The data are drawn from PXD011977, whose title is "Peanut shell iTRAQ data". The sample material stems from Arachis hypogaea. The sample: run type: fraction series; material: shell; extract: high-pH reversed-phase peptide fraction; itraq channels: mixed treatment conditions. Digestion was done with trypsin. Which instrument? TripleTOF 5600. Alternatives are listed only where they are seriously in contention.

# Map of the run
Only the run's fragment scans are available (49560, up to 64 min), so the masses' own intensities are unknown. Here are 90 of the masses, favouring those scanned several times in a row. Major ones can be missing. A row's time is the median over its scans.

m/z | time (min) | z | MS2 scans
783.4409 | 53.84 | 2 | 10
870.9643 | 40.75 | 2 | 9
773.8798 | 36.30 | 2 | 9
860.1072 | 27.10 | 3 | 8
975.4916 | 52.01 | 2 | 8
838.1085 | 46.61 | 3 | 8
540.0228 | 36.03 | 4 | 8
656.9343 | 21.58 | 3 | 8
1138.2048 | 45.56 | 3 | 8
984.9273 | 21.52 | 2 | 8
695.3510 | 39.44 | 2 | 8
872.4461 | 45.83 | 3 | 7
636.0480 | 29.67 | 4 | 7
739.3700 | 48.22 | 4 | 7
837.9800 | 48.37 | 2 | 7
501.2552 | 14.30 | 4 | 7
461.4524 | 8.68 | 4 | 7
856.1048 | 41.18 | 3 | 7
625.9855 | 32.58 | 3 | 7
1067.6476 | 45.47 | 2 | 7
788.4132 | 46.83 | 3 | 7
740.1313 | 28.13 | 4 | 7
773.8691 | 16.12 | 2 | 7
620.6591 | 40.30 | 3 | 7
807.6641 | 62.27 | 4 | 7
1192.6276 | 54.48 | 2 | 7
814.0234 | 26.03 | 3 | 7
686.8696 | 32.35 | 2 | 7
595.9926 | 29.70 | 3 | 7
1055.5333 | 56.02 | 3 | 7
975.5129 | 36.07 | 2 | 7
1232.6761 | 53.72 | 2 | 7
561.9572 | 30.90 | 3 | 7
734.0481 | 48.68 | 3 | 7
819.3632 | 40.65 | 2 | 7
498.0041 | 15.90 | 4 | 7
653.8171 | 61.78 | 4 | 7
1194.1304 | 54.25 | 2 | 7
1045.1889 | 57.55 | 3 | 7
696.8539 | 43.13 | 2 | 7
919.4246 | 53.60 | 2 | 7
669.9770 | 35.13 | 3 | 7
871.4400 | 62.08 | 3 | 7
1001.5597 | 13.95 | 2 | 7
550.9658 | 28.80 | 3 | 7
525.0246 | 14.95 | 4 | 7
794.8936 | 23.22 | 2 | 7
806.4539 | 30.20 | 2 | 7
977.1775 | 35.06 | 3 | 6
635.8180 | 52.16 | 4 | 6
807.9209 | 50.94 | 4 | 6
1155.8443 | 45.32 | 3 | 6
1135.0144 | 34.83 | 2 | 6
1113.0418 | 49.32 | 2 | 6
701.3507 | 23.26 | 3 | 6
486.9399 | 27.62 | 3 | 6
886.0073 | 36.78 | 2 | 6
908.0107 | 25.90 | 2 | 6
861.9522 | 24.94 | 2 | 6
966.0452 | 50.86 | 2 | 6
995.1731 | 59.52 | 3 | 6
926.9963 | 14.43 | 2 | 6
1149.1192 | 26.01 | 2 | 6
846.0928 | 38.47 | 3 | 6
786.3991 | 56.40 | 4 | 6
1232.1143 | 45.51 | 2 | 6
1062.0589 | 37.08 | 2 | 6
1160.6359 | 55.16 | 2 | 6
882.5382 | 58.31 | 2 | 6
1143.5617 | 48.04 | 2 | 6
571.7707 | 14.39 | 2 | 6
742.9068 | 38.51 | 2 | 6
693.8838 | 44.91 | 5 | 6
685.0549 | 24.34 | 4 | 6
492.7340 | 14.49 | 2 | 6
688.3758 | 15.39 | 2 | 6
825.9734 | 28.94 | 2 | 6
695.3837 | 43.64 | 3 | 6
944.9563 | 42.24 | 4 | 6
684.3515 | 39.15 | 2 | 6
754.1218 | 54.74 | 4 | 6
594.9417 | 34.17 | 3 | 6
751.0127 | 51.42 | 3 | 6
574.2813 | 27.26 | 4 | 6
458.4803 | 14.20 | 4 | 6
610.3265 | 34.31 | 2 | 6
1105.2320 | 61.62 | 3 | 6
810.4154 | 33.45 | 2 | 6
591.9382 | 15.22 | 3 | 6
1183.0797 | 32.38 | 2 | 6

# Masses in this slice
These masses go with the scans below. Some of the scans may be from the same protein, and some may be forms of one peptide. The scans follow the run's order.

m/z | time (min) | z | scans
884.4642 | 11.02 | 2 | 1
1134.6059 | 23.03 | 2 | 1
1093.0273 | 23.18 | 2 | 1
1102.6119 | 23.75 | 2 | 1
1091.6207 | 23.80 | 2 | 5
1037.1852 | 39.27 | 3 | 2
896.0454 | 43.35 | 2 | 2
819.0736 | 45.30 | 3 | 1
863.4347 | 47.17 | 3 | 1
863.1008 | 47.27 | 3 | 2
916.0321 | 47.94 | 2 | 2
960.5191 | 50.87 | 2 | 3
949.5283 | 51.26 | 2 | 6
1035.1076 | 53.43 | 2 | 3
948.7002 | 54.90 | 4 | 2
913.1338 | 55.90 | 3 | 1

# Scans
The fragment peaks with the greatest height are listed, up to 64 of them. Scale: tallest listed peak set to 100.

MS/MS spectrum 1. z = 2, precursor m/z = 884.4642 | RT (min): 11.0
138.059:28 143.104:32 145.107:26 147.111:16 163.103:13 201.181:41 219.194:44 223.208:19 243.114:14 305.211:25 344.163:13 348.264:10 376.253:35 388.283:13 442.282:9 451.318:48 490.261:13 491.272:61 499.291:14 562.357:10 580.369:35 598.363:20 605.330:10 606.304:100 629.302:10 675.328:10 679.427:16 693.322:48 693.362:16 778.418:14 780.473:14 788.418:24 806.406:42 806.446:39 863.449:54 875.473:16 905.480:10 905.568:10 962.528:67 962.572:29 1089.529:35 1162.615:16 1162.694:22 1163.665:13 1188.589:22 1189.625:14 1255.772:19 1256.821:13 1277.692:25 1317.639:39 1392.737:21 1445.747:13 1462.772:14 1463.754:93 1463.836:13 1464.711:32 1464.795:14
Shortlist: {"(+304.21)-ADDSIGPEVEK(+304.21)": 0.99}
Peak annotations:
m/z 606.30: b3
m/z 962.53: y6
m/z 491.27: b2
m/z 863.45: b6
m/z 693.32: b4
m/z 451.32: y1
m/z 806.41: b5
m/z 1317.64: b10
m/z 580.37: y2
m/z 1089.53: b8
m/z 376.25: b1
m/z 1277.69: y9
m/z 305.21: whole tag
m/z 788.42: b5-H2O
m/z 1188.59: b9
m/z 1162.69: y8
m/z 1392.74: y10
m/z 679.43: y3
m/z 875.47: precursor-H2O^2+
m/z 778.42: a5
m/z 348.26: a1
m/z 562.36: y2-H2O
m/z 675.33: b4-H2O

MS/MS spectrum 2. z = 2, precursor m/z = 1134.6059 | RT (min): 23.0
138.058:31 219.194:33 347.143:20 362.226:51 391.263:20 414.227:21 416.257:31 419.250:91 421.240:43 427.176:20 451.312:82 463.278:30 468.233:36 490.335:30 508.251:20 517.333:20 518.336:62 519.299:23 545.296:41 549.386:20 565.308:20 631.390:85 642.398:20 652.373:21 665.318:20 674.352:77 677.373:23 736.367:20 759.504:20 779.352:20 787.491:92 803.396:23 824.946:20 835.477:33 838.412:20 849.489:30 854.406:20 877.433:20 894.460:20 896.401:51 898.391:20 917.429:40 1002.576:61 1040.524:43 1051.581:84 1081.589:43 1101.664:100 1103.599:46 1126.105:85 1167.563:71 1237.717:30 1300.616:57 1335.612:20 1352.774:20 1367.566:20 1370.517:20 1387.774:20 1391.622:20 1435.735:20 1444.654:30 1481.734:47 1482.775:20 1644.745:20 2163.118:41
Shortlist: {"(+304.21)-GGVLGVTNVHLNEEELQR": 0.99}
Peak annotations:
m/z 1101.66: b9
m/z 787.49: b6
m/z 419.25: b2
m/z 1126.11: precursor-NH3^2+
m/z 631.39: b4
m/z 674.35: y5
m/z 1167.56: y9
m/z 518.34: b3
m/z 1002.58: b8
m/z 362.23: b1
m/z 1481.73: y12
m/z 545.30: y4
m/z 917.43: y7
m/z 416.26: y3
m/z 490.34: a3
m/z 803.40: y6
m/z 414.23: int VTNV
m/z 391.26: a2
m/z 759.50: a6

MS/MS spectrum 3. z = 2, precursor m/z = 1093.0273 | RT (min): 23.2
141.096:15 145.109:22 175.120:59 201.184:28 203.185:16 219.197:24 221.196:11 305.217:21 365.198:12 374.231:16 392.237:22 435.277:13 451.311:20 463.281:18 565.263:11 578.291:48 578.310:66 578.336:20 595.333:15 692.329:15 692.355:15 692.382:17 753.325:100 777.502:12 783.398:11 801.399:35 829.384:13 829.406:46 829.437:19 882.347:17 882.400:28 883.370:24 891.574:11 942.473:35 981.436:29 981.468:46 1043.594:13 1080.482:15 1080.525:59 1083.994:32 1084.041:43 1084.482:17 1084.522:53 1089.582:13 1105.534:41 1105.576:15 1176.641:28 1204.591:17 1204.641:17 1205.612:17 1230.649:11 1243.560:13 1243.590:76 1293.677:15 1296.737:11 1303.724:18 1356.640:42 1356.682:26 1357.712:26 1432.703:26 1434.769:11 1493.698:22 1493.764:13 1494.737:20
Shortlist: {"(+304.21)-SADNHLYVVEGMQFDR": 0.99}
Peak annotations:
m/z 753.33: y6
m/z 1243.59: y10
m/z 578.31: b3
m/z 1080.53: y9
m/z 175.12: y1
m/z 1084.52: precursor-NH3^2+
m/z 829.41: b5
m/z 1084.04: precursor-H2O^2+
m/z 942.47: b6
m/z 981.44: y8
m/z 1176.64: a8
m/z 882.40: y7
m/z 1432.70: b10
m/z 1356.68: y11
m/z 1493.70: y12
m/z 392.24: b1
m/z 305.22: whole tag
m/z 463.28: b2
m/z 1303.72: b9
m/z 1204.64: b8
m/z 692.36: b4
m/z 1105.58: b7
m/z 435.28: a2
m/z 365.20: int NHL
m/z 565.26: y4

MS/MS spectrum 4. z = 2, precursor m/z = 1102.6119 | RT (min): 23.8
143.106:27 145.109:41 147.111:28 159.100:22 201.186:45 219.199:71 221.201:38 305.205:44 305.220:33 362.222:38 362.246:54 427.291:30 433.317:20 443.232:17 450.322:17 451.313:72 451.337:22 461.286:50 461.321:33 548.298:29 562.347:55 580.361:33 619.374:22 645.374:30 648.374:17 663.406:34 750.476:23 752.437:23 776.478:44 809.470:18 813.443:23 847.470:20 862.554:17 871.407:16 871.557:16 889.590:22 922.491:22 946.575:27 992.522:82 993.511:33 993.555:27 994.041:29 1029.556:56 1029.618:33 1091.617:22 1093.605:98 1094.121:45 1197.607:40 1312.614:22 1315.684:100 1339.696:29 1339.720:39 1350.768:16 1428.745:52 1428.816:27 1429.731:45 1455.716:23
Shortlist: {"(+304.21)-GVTTIIGGGDSVAAVEK(+304.21) + a sodium ion in place of a proton (+21.982 Da) (site open)": 0.90}
Peak annotations:
m/z 1315.68: y11
m/z 1093.61: precursor-H2O^2+
m/z 451.31: y1
m/z 562.35: b3
m/z 362.25: b1
m/z 1428.75: y12
m/z 461.29: b2
m/z 1429.73: y12 13C
m/z 1094.12: precursor-NH3^2+
m/z 776.48: b5
m/z 1197.61: b10
m/z 663.41: b4
m/z 580.36: y2
m/z 645.37: b4-H2O
m/z 946.58: b7
m/z 750.48: y4
m/z 813.44: y14-NH3^2+
m/z 889.59: b6
m/z 433.32: a2
m/z 871.56: b6-H2O

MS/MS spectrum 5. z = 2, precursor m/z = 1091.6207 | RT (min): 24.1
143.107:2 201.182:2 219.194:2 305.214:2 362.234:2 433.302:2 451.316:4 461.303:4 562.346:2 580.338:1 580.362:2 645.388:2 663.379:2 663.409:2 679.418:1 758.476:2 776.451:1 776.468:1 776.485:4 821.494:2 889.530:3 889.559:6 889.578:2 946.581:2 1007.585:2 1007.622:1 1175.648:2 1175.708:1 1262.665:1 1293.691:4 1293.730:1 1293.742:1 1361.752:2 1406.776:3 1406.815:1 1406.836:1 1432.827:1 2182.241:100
Compared with scan 4, the neutral mass is about 21.98 Da lighter. Recurring here: scan 4's b3, b4, b5, b7, y1 and y2. Shifted by that mass: that scan's b10 to 1175.65, y11 to 1293.69, y12 to 1406.78.
Shortlist: {"(+304.21)-GVTTIIGGGDSVAAVEK(+304.21)": 0.99}
Peak annotations:
m/z 2182.24: precursor
m/z 889.56: b6
m/z 461.30: b2
m/z 776.49: b5
m/z 1293.69: y11
m/z 451.32: y1
m/z 1406.78: y12
m/z 362.23: b1
m/z 562.35: b3
m/z 821.49: y5
m/z 1175.65: b10
m/z 663.41: b4
m/z 580.36: y2
m/z 645.39: b4-H2O
m/z 433.30: a2
m/z 946.58: b7
m/z 758.48: b5-H2O
m/z 1361.75: b12
m/z 305.21: whole tag
m/z 679.42: y3
m/z 1262.67: b11
m/z 1007.62: y7
m/z 1432.83: b13

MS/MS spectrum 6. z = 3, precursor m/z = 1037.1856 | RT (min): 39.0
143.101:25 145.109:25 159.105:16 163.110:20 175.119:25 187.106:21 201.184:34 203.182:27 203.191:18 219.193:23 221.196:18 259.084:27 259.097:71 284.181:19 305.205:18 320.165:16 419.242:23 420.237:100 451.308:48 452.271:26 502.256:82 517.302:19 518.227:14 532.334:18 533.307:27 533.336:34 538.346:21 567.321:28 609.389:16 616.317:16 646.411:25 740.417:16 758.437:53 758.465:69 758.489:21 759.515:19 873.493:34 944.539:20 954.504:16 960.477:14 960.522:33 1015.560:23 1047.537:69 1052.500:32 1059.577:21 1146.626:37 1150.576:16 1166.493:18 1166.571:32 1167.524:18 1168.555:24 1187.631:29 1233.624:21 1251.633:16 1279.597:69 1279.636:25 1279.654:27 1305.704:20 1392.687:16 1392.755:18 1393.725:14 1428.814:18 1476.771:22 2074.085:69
Shortlist: {"(+304.21)-FDQNNENLIIQGDASVSSN(+0.98)GALQLTR": 0.99}
Peak annotations:
m/z 758.47: y7
m/z 1047.54: y10
m/z 1146.63: y11
m/z 873.49: y8
m/z 960.52: y9
m/z 1052.50: b6
m/z 1166.57: b7
m/z 567.32: b2
m/z 452.27: b1
m/z 1279.64: b8
m/z 175.12: y1
m/z 1476.77: y15
m/z 1233.62: y12
m/z 517.30: y4
m/z 740.42: y7-H2O
m/z 1251.63: a8
m/z 1392.69: b9

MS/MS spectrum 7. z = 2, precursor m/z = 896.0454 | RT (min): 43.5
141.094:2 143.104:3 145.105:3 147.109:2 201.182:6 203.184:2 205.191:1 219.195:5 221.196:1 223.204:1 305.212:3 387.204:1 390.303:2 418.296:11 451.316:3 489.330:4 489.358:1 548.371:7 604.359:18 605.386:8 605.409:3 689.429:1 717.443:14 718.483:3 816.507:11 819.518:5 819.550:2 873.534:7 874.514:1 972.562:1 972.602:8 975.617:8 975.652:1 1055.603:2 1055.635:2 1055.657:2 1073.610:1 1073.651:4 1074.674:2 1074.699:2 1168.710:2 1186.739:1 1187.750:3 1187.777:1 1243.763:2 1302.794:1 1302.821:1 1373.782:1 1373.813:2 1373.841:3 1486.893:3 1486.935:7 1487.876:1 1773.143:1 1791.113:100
Shortlist: {"(+304.21)-LADLVGVTLGPK(+304.21)": 0.99}
Peak annotations:
m/z 1791.11: precursor
m/z 604.36: b3
m/z 717.44: b4
m/z 418.30: b1
m/z 816.51: b5
m/z 975.62: y7
m/z 605.39: y3
m/z 972.60: b7
m/z 873.53: b6
m/z 548.37: y2
m/z 819.52: y5
m/z 489.33: b2
m/z 1073.65: b8
m/z 305.21: whole tag
m/z 451.32: y1
m/z 1373.84: y11
m/z 718.48: y4
m/z 1243.76: b10
m/z 1074.67: y8
m/z 1168.71: b9-H2O
m/z 1055.64: b8-H2O
m/z 390.30: a1
m/z 1187.78: y9
m/z 1302.79: y10
m/z 1186.74: b9

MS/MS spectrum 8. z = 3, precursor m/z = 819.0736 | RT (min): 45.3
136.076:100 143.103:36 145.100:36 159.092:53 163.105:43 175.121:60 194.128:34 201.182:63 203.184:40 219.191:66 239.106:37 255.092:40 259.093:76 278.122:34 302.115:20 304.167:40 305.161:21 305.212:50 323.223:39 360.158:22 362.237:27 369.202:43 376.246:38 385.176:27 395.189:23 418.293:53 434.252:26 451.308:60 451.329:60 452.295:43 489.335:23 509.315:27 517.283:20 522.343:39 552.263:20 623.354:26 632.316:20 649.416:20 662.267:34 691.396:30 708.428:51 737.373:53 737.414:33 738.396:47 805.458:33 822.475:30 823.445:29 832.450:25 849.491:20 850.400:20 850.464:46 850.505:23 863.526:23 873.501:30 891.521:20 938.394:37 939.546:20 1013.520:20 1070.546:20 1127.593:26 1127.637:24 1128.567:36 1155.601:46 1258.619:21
Shortlist: {"(+304.21)-FGNNIYGGMQFVDWAK(+304.21)": 0.99}
Peak annotations:
m/z 136.08: immonium Y
m/z 451.31: y1
m/z 737.37: b4
m/z 159.09: immonium W
m/z 708.43: y3
m/z 305.21: whole tag
m/z 850.46: b5
m/z 452.30: b1
m/z 522.34: y2
m/z 805.46: y4-H2O
m/z 691.40: y3-NH3
m/z 822.48: a5
m/z 823.45: y4
m/z 509.32: b2
m/z 1127.59: b8
m/z 623.35: b3
m/z 832.45: b5-H2O
m/z 1258.62: b9
m/z 1013.52: b6
m/z 1070.55: b7

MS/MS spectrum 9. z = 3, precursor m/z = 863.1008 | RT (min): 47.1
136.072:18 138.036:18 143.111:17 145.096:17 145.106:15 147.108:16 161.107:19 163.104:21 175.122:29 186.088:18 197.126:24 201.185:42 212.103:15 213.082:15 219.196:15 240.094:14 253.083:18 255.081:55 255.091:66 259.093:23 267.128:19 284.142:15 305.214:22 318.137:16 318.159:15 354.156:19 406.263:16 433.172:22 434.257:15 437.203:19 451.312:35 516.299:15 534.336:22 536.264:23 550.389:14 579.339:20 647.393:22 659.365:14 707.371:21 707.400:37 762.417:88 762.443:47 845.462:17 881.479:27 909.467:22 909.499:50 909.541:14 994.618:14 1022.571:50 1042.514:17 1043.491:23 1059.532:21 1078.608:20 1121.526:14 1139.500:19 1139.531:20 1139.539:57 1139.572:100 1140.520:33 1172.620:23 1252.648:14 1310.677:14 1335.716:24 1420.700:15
Shortlist: {"(+304.21)-TQLDFLQQGLPGYDQFGISR": 0.99}
Peak annotations:
m/z 762.42: b4
m/z 1139.54: y10
m/z 909.50: b5
m/z 1022.57: b6
m/z 175.12: y1
m/z 1335.72: b9
m/z 433.17: int PGYD
m/z 647.39: b3
m/z 534.34: b2
m/z 305.21: whole tag
m/z 707.37: y6
m/z 579.34: y5
m/z 1042.51: y9
m/z 406.26: b1
m/z 1420.70: y13-NH3
m/z 516.30: b2-H2O
m/z 1121.53: y10-H2O
m/z 1252.65: y11

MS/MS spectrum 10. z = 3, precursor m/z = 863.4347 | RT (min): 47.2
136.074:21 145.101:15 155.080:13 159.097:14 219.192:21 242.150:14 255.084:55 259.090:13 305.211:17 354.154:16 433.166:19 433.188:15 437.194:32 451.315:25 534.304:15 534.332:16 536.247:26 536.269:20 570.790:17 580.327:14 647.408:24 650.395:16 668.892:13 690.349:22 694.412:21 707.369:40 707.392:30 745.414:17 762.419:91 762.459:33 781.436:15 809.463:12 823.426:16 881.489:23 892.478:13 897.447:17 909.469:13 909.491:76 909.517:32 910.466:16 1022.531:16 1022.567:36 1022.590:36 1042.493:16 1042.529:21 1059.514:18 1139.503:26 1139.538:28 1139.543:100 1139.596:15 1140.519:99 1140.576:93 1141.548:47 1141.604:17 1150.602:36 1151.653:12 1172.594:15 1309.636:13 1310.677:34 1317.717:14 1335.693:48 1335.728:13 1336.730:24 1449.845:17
Shortlist: {"(+304.21)-TQLDFLQQGLPGYDQFGISR with an M+1 precursor": 0.70, "(+304.21)-TQLDFLQ(+0.98)QGLPGYDQFGISR": 0.15}
Peak annotations, assuming the first:
m/z 1139.54: y10
m/z 762.42: b4
m/z 909.49: b5
m/z 1150.60: b7
m/z 1022.59: b6
m/z 707.39: y6
m/z 647.41: b3
m/z 1336.73: b9 13C
m/z 881.49: a5
m/z 690.35: y6-NH3
m/z 136.07: immonium Y
m/z 433.17: int PGYD
m/z 305.21: whole tag
m/z 745.41: b4-NH3
m/z 1042.49: y9
m/z 534.33: b2
m/z 1317.72: b9-H2O
m/z 1309.64: y12
m/z 1335.73: b9
m/z 892.48: b5-NH3

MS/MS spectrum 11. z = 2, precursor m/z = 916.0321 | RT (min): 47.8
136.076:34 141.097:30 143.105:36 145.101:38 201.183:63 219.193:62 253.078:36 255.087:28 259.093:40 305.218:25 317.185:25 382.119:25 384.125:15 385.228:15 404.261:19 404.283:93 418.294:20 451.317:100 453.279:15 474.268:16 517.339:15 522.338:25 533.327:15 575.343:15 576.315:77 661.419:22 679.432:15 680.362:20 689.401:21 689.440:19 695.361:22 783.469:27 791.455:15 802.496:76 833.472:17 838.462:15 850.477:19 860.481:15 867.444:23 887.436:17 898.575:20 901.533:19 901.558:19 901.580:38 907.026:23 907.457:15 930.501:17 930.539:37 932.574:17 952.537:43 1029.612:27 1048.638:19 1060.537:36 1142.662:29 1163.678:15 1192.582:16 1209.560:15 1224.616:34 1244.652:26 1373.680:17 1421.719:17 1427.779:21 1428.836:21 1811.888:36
Shortlist: {"(+304.21)-VGDILVFNFAK(+304.21)": 0.99}
Peak annotations:
m/z 451.32: y1
m/z 404.28: b1
m/z 576.32: b3
m/z 802.50: b5
m/z 930.54: y5
m/z 1142.66: y7
m/z 783.47: y4
m/z 1029.61: y6
m/z 522.34: y2
m/z 907.03: precursor-H2O^2+
m/z 661.42: a4
m/z 689.40: b4
m/z 1427.78: y10
m/z 1048.64: b7
m/z 901.56: b6
m/z 474.27: int LVFN

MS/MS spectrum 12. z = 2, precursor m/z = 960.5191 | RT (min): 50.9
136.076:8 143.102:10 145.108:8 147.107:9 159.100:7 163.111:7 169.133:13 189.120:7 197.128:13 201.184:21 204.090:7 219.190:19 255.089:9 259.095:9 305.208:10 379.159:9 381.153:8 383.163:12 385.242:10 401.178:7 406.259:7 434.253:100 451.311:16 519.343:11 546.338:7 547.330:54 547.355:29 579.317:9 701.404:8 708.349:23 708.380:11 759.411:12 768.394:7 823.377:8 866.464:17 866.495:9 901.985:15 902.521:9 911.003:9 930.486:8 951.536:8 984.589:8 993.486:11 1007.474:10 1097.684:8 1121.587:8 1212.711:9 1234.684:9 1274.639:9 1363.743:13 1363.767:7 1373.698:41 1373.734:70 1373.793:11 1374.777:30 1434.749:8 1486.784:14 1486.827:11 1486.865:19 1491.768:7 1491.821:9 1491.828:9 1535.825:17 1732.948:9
Shortlist: {"(+304.21)-ELPGVLALDEATPVAV with a sodium ion in place of a proton (+21.982 Da); the site is not settled": 0.90}
Peak annotations:
m/z 434.25: b1
m/z 1373.73: y14
m/z 547.33: b2
m/z 708.35: y7
m/z 1535.83: b12
m/z 169.13: int PV-CO
m/z 197.13: int PV
m/z 1363.74: b10
m/z 1486.83: y15
m/z 519.34: a2
m/z 385.24: y4
m/z 305.21: whole tag
m/z 1007.47: y10
m/z 1212.71: b9
m/z 701.40: b4
m/z 1434.75: b11
m/z 951.54: precursor-H2O^2+
m/z 823.38: y8
m/z 1097.68: b8
m/z 984.59: b7
m/z 406.26: a1
m/z 189.12: y2

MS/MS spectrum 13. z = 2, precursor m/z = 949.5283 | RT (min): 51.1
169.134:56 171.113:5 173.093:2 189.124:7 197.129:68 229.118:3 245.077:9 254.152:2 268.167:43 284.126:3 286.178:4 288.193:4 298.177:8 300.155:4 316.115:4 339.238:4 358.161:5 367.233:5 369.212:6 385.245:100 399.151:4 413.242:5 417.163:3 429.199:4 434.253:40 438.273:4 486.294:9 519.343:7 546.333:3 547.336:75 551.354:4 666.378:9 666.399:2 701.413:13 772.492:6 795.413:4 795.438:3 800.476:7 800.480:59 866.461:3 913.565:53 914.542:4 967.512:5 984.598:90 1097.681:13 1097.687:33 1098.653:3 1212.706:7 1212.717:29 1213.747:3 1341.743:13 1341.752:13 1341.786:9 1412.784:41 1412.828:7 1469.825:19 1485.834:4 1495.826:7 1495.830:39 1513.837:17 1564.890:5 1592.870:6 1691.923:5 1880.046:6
Compared with scan 12, the neutral mass is about 21.98 Da lighter. Recurring here: that scan's b1, b2, b4, b7, b8, b9, y2 and y4. Shifted by that mass: scan 12's b10 to 1341.75, b11 to 1412.78, b12 to 1513.84.
Shortlist: {"(+304.21)-ELPGVLALDEATPVAV": 0.99}
Peak annotations:
m/z 385.25: y4
m/z 984.60: b7
m/z 547.34: b2
m/z 197.13: int PV
m/z 800.48: b5
m/z 169.13: int PV-CO
m/z 913.57: b6
m/z 268.17: int LPG
m/z 1412.78: b11
m/z 434.25: b1
m/z 1495.83: b12-H2O
m/z 1097.69: b8
m/z 1212.72: b9
m/z 1513.84: b12
m/z 1341.75: b10
m/z 701.41: b4
m/z 486.29: y5
m/z 245.08: int DE
m/z 298.18: int TPV
m/z 519.34: a2
m/z 189.12: y2
m/z 772.49: a5
m/z 369.21: int ATPV
m/z 1592.87: b13-H2O
m/z 413.24: int LALD
m/z 367.23: y4-H2O
m/z 1691.92: b14-H2O
m/z 358.16: int LDE
m/z 171.11: y2-H2O
m/z 967.51: y10-H2O
m/z 300.16: int ALD
m/z 429.20: int ALDE
m/z 438.27: int PGVLA
m/z 316.12: int DEA
m/z 288.19: y3
m/z 551.35: int PGVLAL
m/z 1485.83: a12
m/z 229.12: int LD
m/z 417.16: int DEAT
m/z 173.09: int AT
m/z 254.15: int PGV

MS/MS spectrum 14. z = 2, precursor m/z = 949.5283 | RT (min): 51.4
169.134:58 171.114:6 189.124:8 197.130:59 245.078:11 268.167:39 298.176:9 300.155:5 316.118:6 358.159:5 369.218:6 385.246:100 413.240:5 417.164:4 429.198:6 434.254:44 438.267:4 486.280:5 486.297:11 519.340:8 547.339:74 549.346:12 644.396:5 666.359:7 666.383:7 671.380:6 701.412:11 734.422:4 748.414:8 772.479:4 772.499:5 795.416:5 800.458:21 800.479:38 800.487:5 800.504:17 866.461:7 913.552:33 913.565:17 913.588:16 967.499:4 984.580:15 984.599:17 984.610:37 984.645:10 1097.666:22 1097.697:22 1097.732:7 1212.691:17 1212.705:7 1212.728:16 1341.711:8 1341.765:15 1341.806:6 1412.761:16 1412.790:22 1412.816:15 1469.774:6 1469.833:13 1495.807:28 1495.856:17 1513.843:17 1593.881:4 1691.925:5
The same precursor as scan 13 and at about the same time. Shared peaks include that scan's b8, b9, b10, b11, b12, y2, y4 and y5.
Shortlist: {"(+304.21)-ELPGVLALDEATPVAV": 0.99}
Peak annotations:
m/z 385.25: y4
m/z 547.34: b2
m/z 197.13: int PV
m/z 169.13: int PV-CO
m/z 434.25: b1
m/z 268.17: int LPG
m/z 800.48: b5
m/z 1495.81: b12-H2O
m/z 1412.79: b11
m/z 1097.70: b8
m/z 1513.84: b12
m/z 984.60: b7
m/z 913.57: b6
m/z 1341.77: b10
m/z 701.41: b4
m/z 486.30: y5
m/z 245.08: int DE
m/z 298.18: int TPV
m/z 519.34: a2
m/z 189.12: y2
m/z 1212.71: b9
m/z 369.22: int ATPV
m/z 171.11: y2-H2O
m/z 316.12: int DEA
m/z 429.20: int ALDE
m/z 358.16: int LDE
m/z 644.40: b3
m/z 300.16: int ALD
m/z 413.24: int LALD
m/z 1691.93: b14-H2O
m/z 967.50: y10-H2O
m/z 438.27: int PGVLA
m/z 417.16: int DEAT
m/z 772.48: a5

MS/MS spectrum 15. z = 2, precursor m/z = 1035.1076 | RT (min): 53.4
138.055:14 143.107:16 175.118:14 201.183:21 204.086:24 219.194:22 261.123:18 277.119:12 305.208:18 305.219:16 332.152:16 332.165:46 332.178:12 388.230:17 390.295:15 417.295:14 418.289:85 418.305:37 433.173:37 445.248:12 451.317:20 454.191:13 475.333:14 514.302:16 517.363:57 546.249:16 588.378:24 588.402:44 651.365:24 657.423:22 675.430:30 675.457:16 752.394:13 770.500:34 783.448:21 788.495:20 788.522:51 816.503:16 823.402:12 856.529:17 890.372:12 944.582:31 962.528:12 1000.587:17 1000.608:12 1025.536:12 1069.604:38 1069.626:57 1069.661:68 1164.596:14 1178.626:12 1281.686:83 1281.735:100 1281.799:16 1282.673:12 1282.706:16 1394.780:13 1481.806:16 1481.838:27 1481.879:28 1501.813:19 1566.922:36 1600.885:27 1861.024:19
Shortlist: {"(+304.21)-LVASLPDGGVLLLENVR": 0.99}
Peak annotations:
m/z 1281.74: y12
m/z 418.29: b1
m/z 517.36: b2
m/z 1069.63: y10
m/z 788.52: b5
m/z 588.40: b3
m/z 770.50: b5-H2O
m/z 675.43: b4
m/z 1481.84: y14
m/z 657.42: b4-H2O
m/z 305.21: whole tag
m/z 856.53: y7
m/z 388.23: y3
m/z 390.30: a1
m/z 175.12: y1
m/z 1394.78: y13
m/z 1000.61: b7

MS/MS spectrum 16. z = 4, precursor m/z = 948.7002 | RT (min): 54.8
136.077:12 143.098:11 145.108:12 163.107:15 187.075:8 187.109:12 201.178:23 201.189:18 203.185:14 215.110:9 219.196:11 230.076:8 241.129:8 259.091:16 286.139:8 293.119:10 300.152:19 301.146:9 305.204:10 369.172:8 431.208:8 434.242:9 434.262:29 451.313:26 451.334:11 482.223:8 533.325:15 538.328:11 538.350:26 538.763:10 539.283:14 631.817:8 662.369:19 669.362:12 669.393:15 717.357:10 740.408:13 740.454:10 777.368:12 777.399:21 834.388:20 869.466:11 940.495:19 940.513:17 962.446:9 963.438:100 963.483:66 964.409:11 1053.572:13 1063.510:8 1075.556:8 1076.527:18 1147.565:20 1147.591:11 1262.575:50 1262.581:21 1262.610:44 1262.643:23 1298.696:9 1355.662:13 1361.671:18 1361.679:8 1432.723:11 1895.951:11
Shortlist: {"(+304.21)-EVEDGELADVAAVSAGNNYEVGNMIAEAMSK(+304.21)": 0.99}
Peak annotations:
m/z 963.44: b6
m/z 1262.61: b9
m/z 434.26: b1
m/z 538.35: y2
m/z 451.31: y1
m/z 777.40: b4
m/z 834.39: b5
m/z 662.37: b3
m/z 300.15: int GEL
m/z 1361.67: b10
m/z 1076.53: b7
m/z 940.51: y6
m/z 533.33: b2
m/z 669.39: y3
m/z 740.41: y4
m/z 1355.66: y10
m/z 1053.57: y7
m/z 669.36: y10-H2O^2+
m/z 187.11: int VS
m/z 136.08: immonium Y
m/z 1147.59: b8
m/z 1432.72: b11
m/z 869.47: y5
m/z 293.12: int YE
m/z 1298.70: y9
m/z 286.14: int ADV
m/z 187.08: int GE

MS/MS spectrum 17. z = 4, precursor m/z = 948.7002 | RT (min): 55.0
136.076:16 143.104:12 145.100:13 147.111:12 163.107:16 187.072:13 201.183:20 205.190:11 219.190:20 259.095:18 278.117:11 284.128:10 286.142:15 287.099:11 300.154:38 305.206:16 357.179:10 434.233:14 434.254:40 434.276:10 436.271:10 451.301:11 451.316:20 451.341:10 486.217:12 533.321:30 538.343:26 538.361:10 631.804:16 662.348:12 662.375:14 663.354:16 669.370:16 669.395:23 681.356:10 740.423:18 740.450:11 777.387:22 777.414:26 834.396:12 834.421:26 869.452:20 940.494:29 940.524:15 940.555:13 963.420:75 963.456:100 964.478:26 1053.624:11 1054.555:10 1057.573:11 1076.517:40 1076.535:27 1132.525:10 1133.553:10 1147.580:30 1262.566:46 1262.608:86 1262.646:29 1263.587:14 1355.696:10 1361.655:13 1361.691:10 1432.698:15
The same precursor as scan 16 and at about the same time. Recurring here: that scan's b10, b11, y1, y2, y3, y4, y5 and y6.
Shortlist: {"(+304.21)-EVEDGELADVAAVSAGNNYEVGNMIAEAMSK(+304.21)": 0.99}
Peak annotations:
m/z 963.46: b6
m/z 1262.61: b9
m/z 434.25: b1
m/z 300.15: int GEL
m/z 1147.58: b8
m/z 533.32: b2
m/z 940.49: y6
m/z 1076.54: b7
m/z 538.34: y2
m/z 834.42: b5
m/z 669.40: y3
m/z 777.39: b4
m/z 451.32: y1
m/z 869.45: y5
m/z 740.42: y4
m/z 136.08: immonium Y
m/z 1432.70: b11
m/z 286.14: int ADV
m/z 662.38: b3
m/z 187.07: int GE
m/z 278.12: int NY
m/z 1355.70: y10
m/z 1361.69: b10
m/z 357.18: int ADVA

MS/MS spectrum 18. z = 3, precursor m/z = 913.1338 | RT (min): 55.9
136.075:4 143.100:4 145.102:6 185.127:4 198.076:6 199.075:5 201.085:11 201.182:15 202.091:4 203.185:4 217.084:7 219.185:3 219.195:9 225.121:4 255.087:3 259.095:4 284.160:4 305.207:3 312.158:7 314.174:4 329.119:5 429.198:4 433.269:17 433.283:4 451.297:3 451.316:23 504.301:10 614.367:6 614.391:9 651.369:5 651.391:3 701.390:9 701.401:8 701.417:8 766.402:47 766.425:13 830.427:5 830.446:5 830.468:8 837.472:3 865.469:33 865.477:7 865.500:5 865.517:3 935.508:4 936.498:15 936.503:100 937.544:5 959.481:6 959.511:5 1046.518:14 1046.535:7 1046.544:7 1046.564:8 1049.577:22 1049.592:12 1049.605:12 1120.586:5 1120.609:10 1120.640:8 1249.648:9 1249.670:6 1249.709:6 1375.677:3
Shortlist: {"(+304.21)-QAFDVAIAELDTLSEESYK(+304.21)": 0.99}
Peak annotations:
m/z 936.50: b6
m/z 766.40: b4
m/z 865.47: b5
m/z 451.32: y1
m/z 433.27: b1
m/z 1049.59: b7
m/z 201.09: int AE
m/z 504.30: b2
m/z 614.39: y2
m/z 1120.64: b8
m/z 701.42: y3
m/z 1046.54: y6
m/z 217.08: int DT
m/z 1249.67: b9
m/z 199.08: int DT-H2O
m/z 651.37: b3
m/z 830.45: y4
m/z 959.51: y5
m/z 185.13: int AI
m/z 136.08: immonium Y
m/z 202.09: int AE 13C
m/z 429.20: int AELD
m/z 259.10: int EE
m/z 314.17: int IAE
m/z 305.21: whole tag
m/z 1375.68: y9
m/z 837.47: a5

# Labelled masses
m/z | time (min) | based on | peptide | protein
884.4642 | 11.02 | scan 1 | (+304.21)-ADDSIGPEVEK(+304.21) | Phosphoglycerate kinase (A0A445CEI5)
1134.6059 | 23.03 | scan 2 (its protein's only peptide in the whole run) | (+304.21)-GGVLGVTNVHLNEEELQR | L-lactate dehydrogenase (A0A445ERK3) (rests on one peptide)
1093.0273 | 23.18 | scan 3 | (+304.21)-SADNHLYVVEGMQFDR | RuBisCO large subunit-binding protein subunit beta (A0A445CHG7)
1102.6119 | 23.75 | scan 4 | (+304.21)-GVTTIIGGGDSVAAVEK(+304.21) + a sodium ion in place of a proton (+21.982 Da) (site open) | Phosphoglycerate kinase (A0A445CEI5)
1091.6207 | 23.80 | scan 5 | (+304.21)-GVTTIIGGGDSVAAVEK(+304.21) | Phosphoglycerate kinase (A0A445CEI5)
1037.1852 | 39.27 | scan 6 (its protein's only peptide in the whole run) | (+304.21)-FDQNNENLIIQGDASVSSN(+0.98)GALQLTR | Agglutinin (A0A6B9VCJ7) (rests on one peptide)
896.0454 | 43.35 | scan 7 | (+304.21)-LADLVGVTLGPK(+304.21) | RuBisCO large subunit-binding protein subunit beta (A0A445CHG7)
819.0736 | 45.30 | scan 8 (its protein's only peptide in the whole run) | (+304.21)-FGNNIYGGMQFVDWAK(+304.21) | Protein RETICULATA-RELATED 1 (A0A444Y7N7) (rests on one peptide)
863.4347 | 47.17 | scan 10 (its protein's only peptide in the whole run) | (+304.21)-TQLDFLQQGLPGYDQFGISR with an M+1 precursor (modification uncertain) | Endonuclease/exonuclease/phosphatase domain-containing protein (A0A445AVE3) (rests on one peptide)
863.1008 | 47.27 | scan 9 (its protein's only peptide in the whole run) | (+304.21)-TQLDFLQQGLPGYDQFGISR | Endonuclease/exonuclease/phosphatase domain-containing protein (A0A445AVE3) (rests on one peptide)
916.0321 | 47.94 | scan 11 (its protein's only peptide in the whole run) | (+304.21)-VGDILVFNFAK(+304.21) | Phytocyanin domain-containing protein (A0A445AW12) (rests on one peptide)
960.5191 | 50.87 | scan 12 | (+304.21)-ELPGVLALDEATPVAV with a sodium ion in place of a proton (+21.982 Da); the site is not settled | Phosphoglycerate kinase (A0A445CEI5)
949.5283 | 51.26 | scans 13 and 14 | (+304.21)-ELPGVLALDEATPVAV | Phosphoglycerate kinase (A0A445CEI5)
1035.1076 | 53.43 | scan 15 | (+304.21)-LVASLPDGGVLLLENVR | Phosphoglycerate kinase (A0A445CEI5)
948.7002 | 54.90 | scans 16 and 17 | (+304.21)-EVEDGELADVAAVSAGNNYEVGNMIAEAMSK(+304.21) | a variant or close relative of RuBisCO large subunit-binding protein subunit beta (A0A445CHG7)
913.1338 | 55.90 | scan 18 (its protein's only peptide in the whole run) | (+304.21)-QAFDVAIAELDTLSEESYK(+304.21) | 14-3-3 domain-containing protein (A0A444ZRX6) (rests on one peptide)

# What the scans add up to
- Scans 1, 4, 5, 12, 13, 14 and 15: 4 peptides of Phosphoglycerate kinase (Ahy_A07g035836, A0A445CEI5). These scans cover residues 177-204, 432-448 and 473-488 of its 488 residues.
- Scans 3, 7, 16 and 17: 3 peptides of RuBisCO large subunit-binding protein subunit beta (Ahy_A07g036958, A0A445CHG7) or of its close relatives.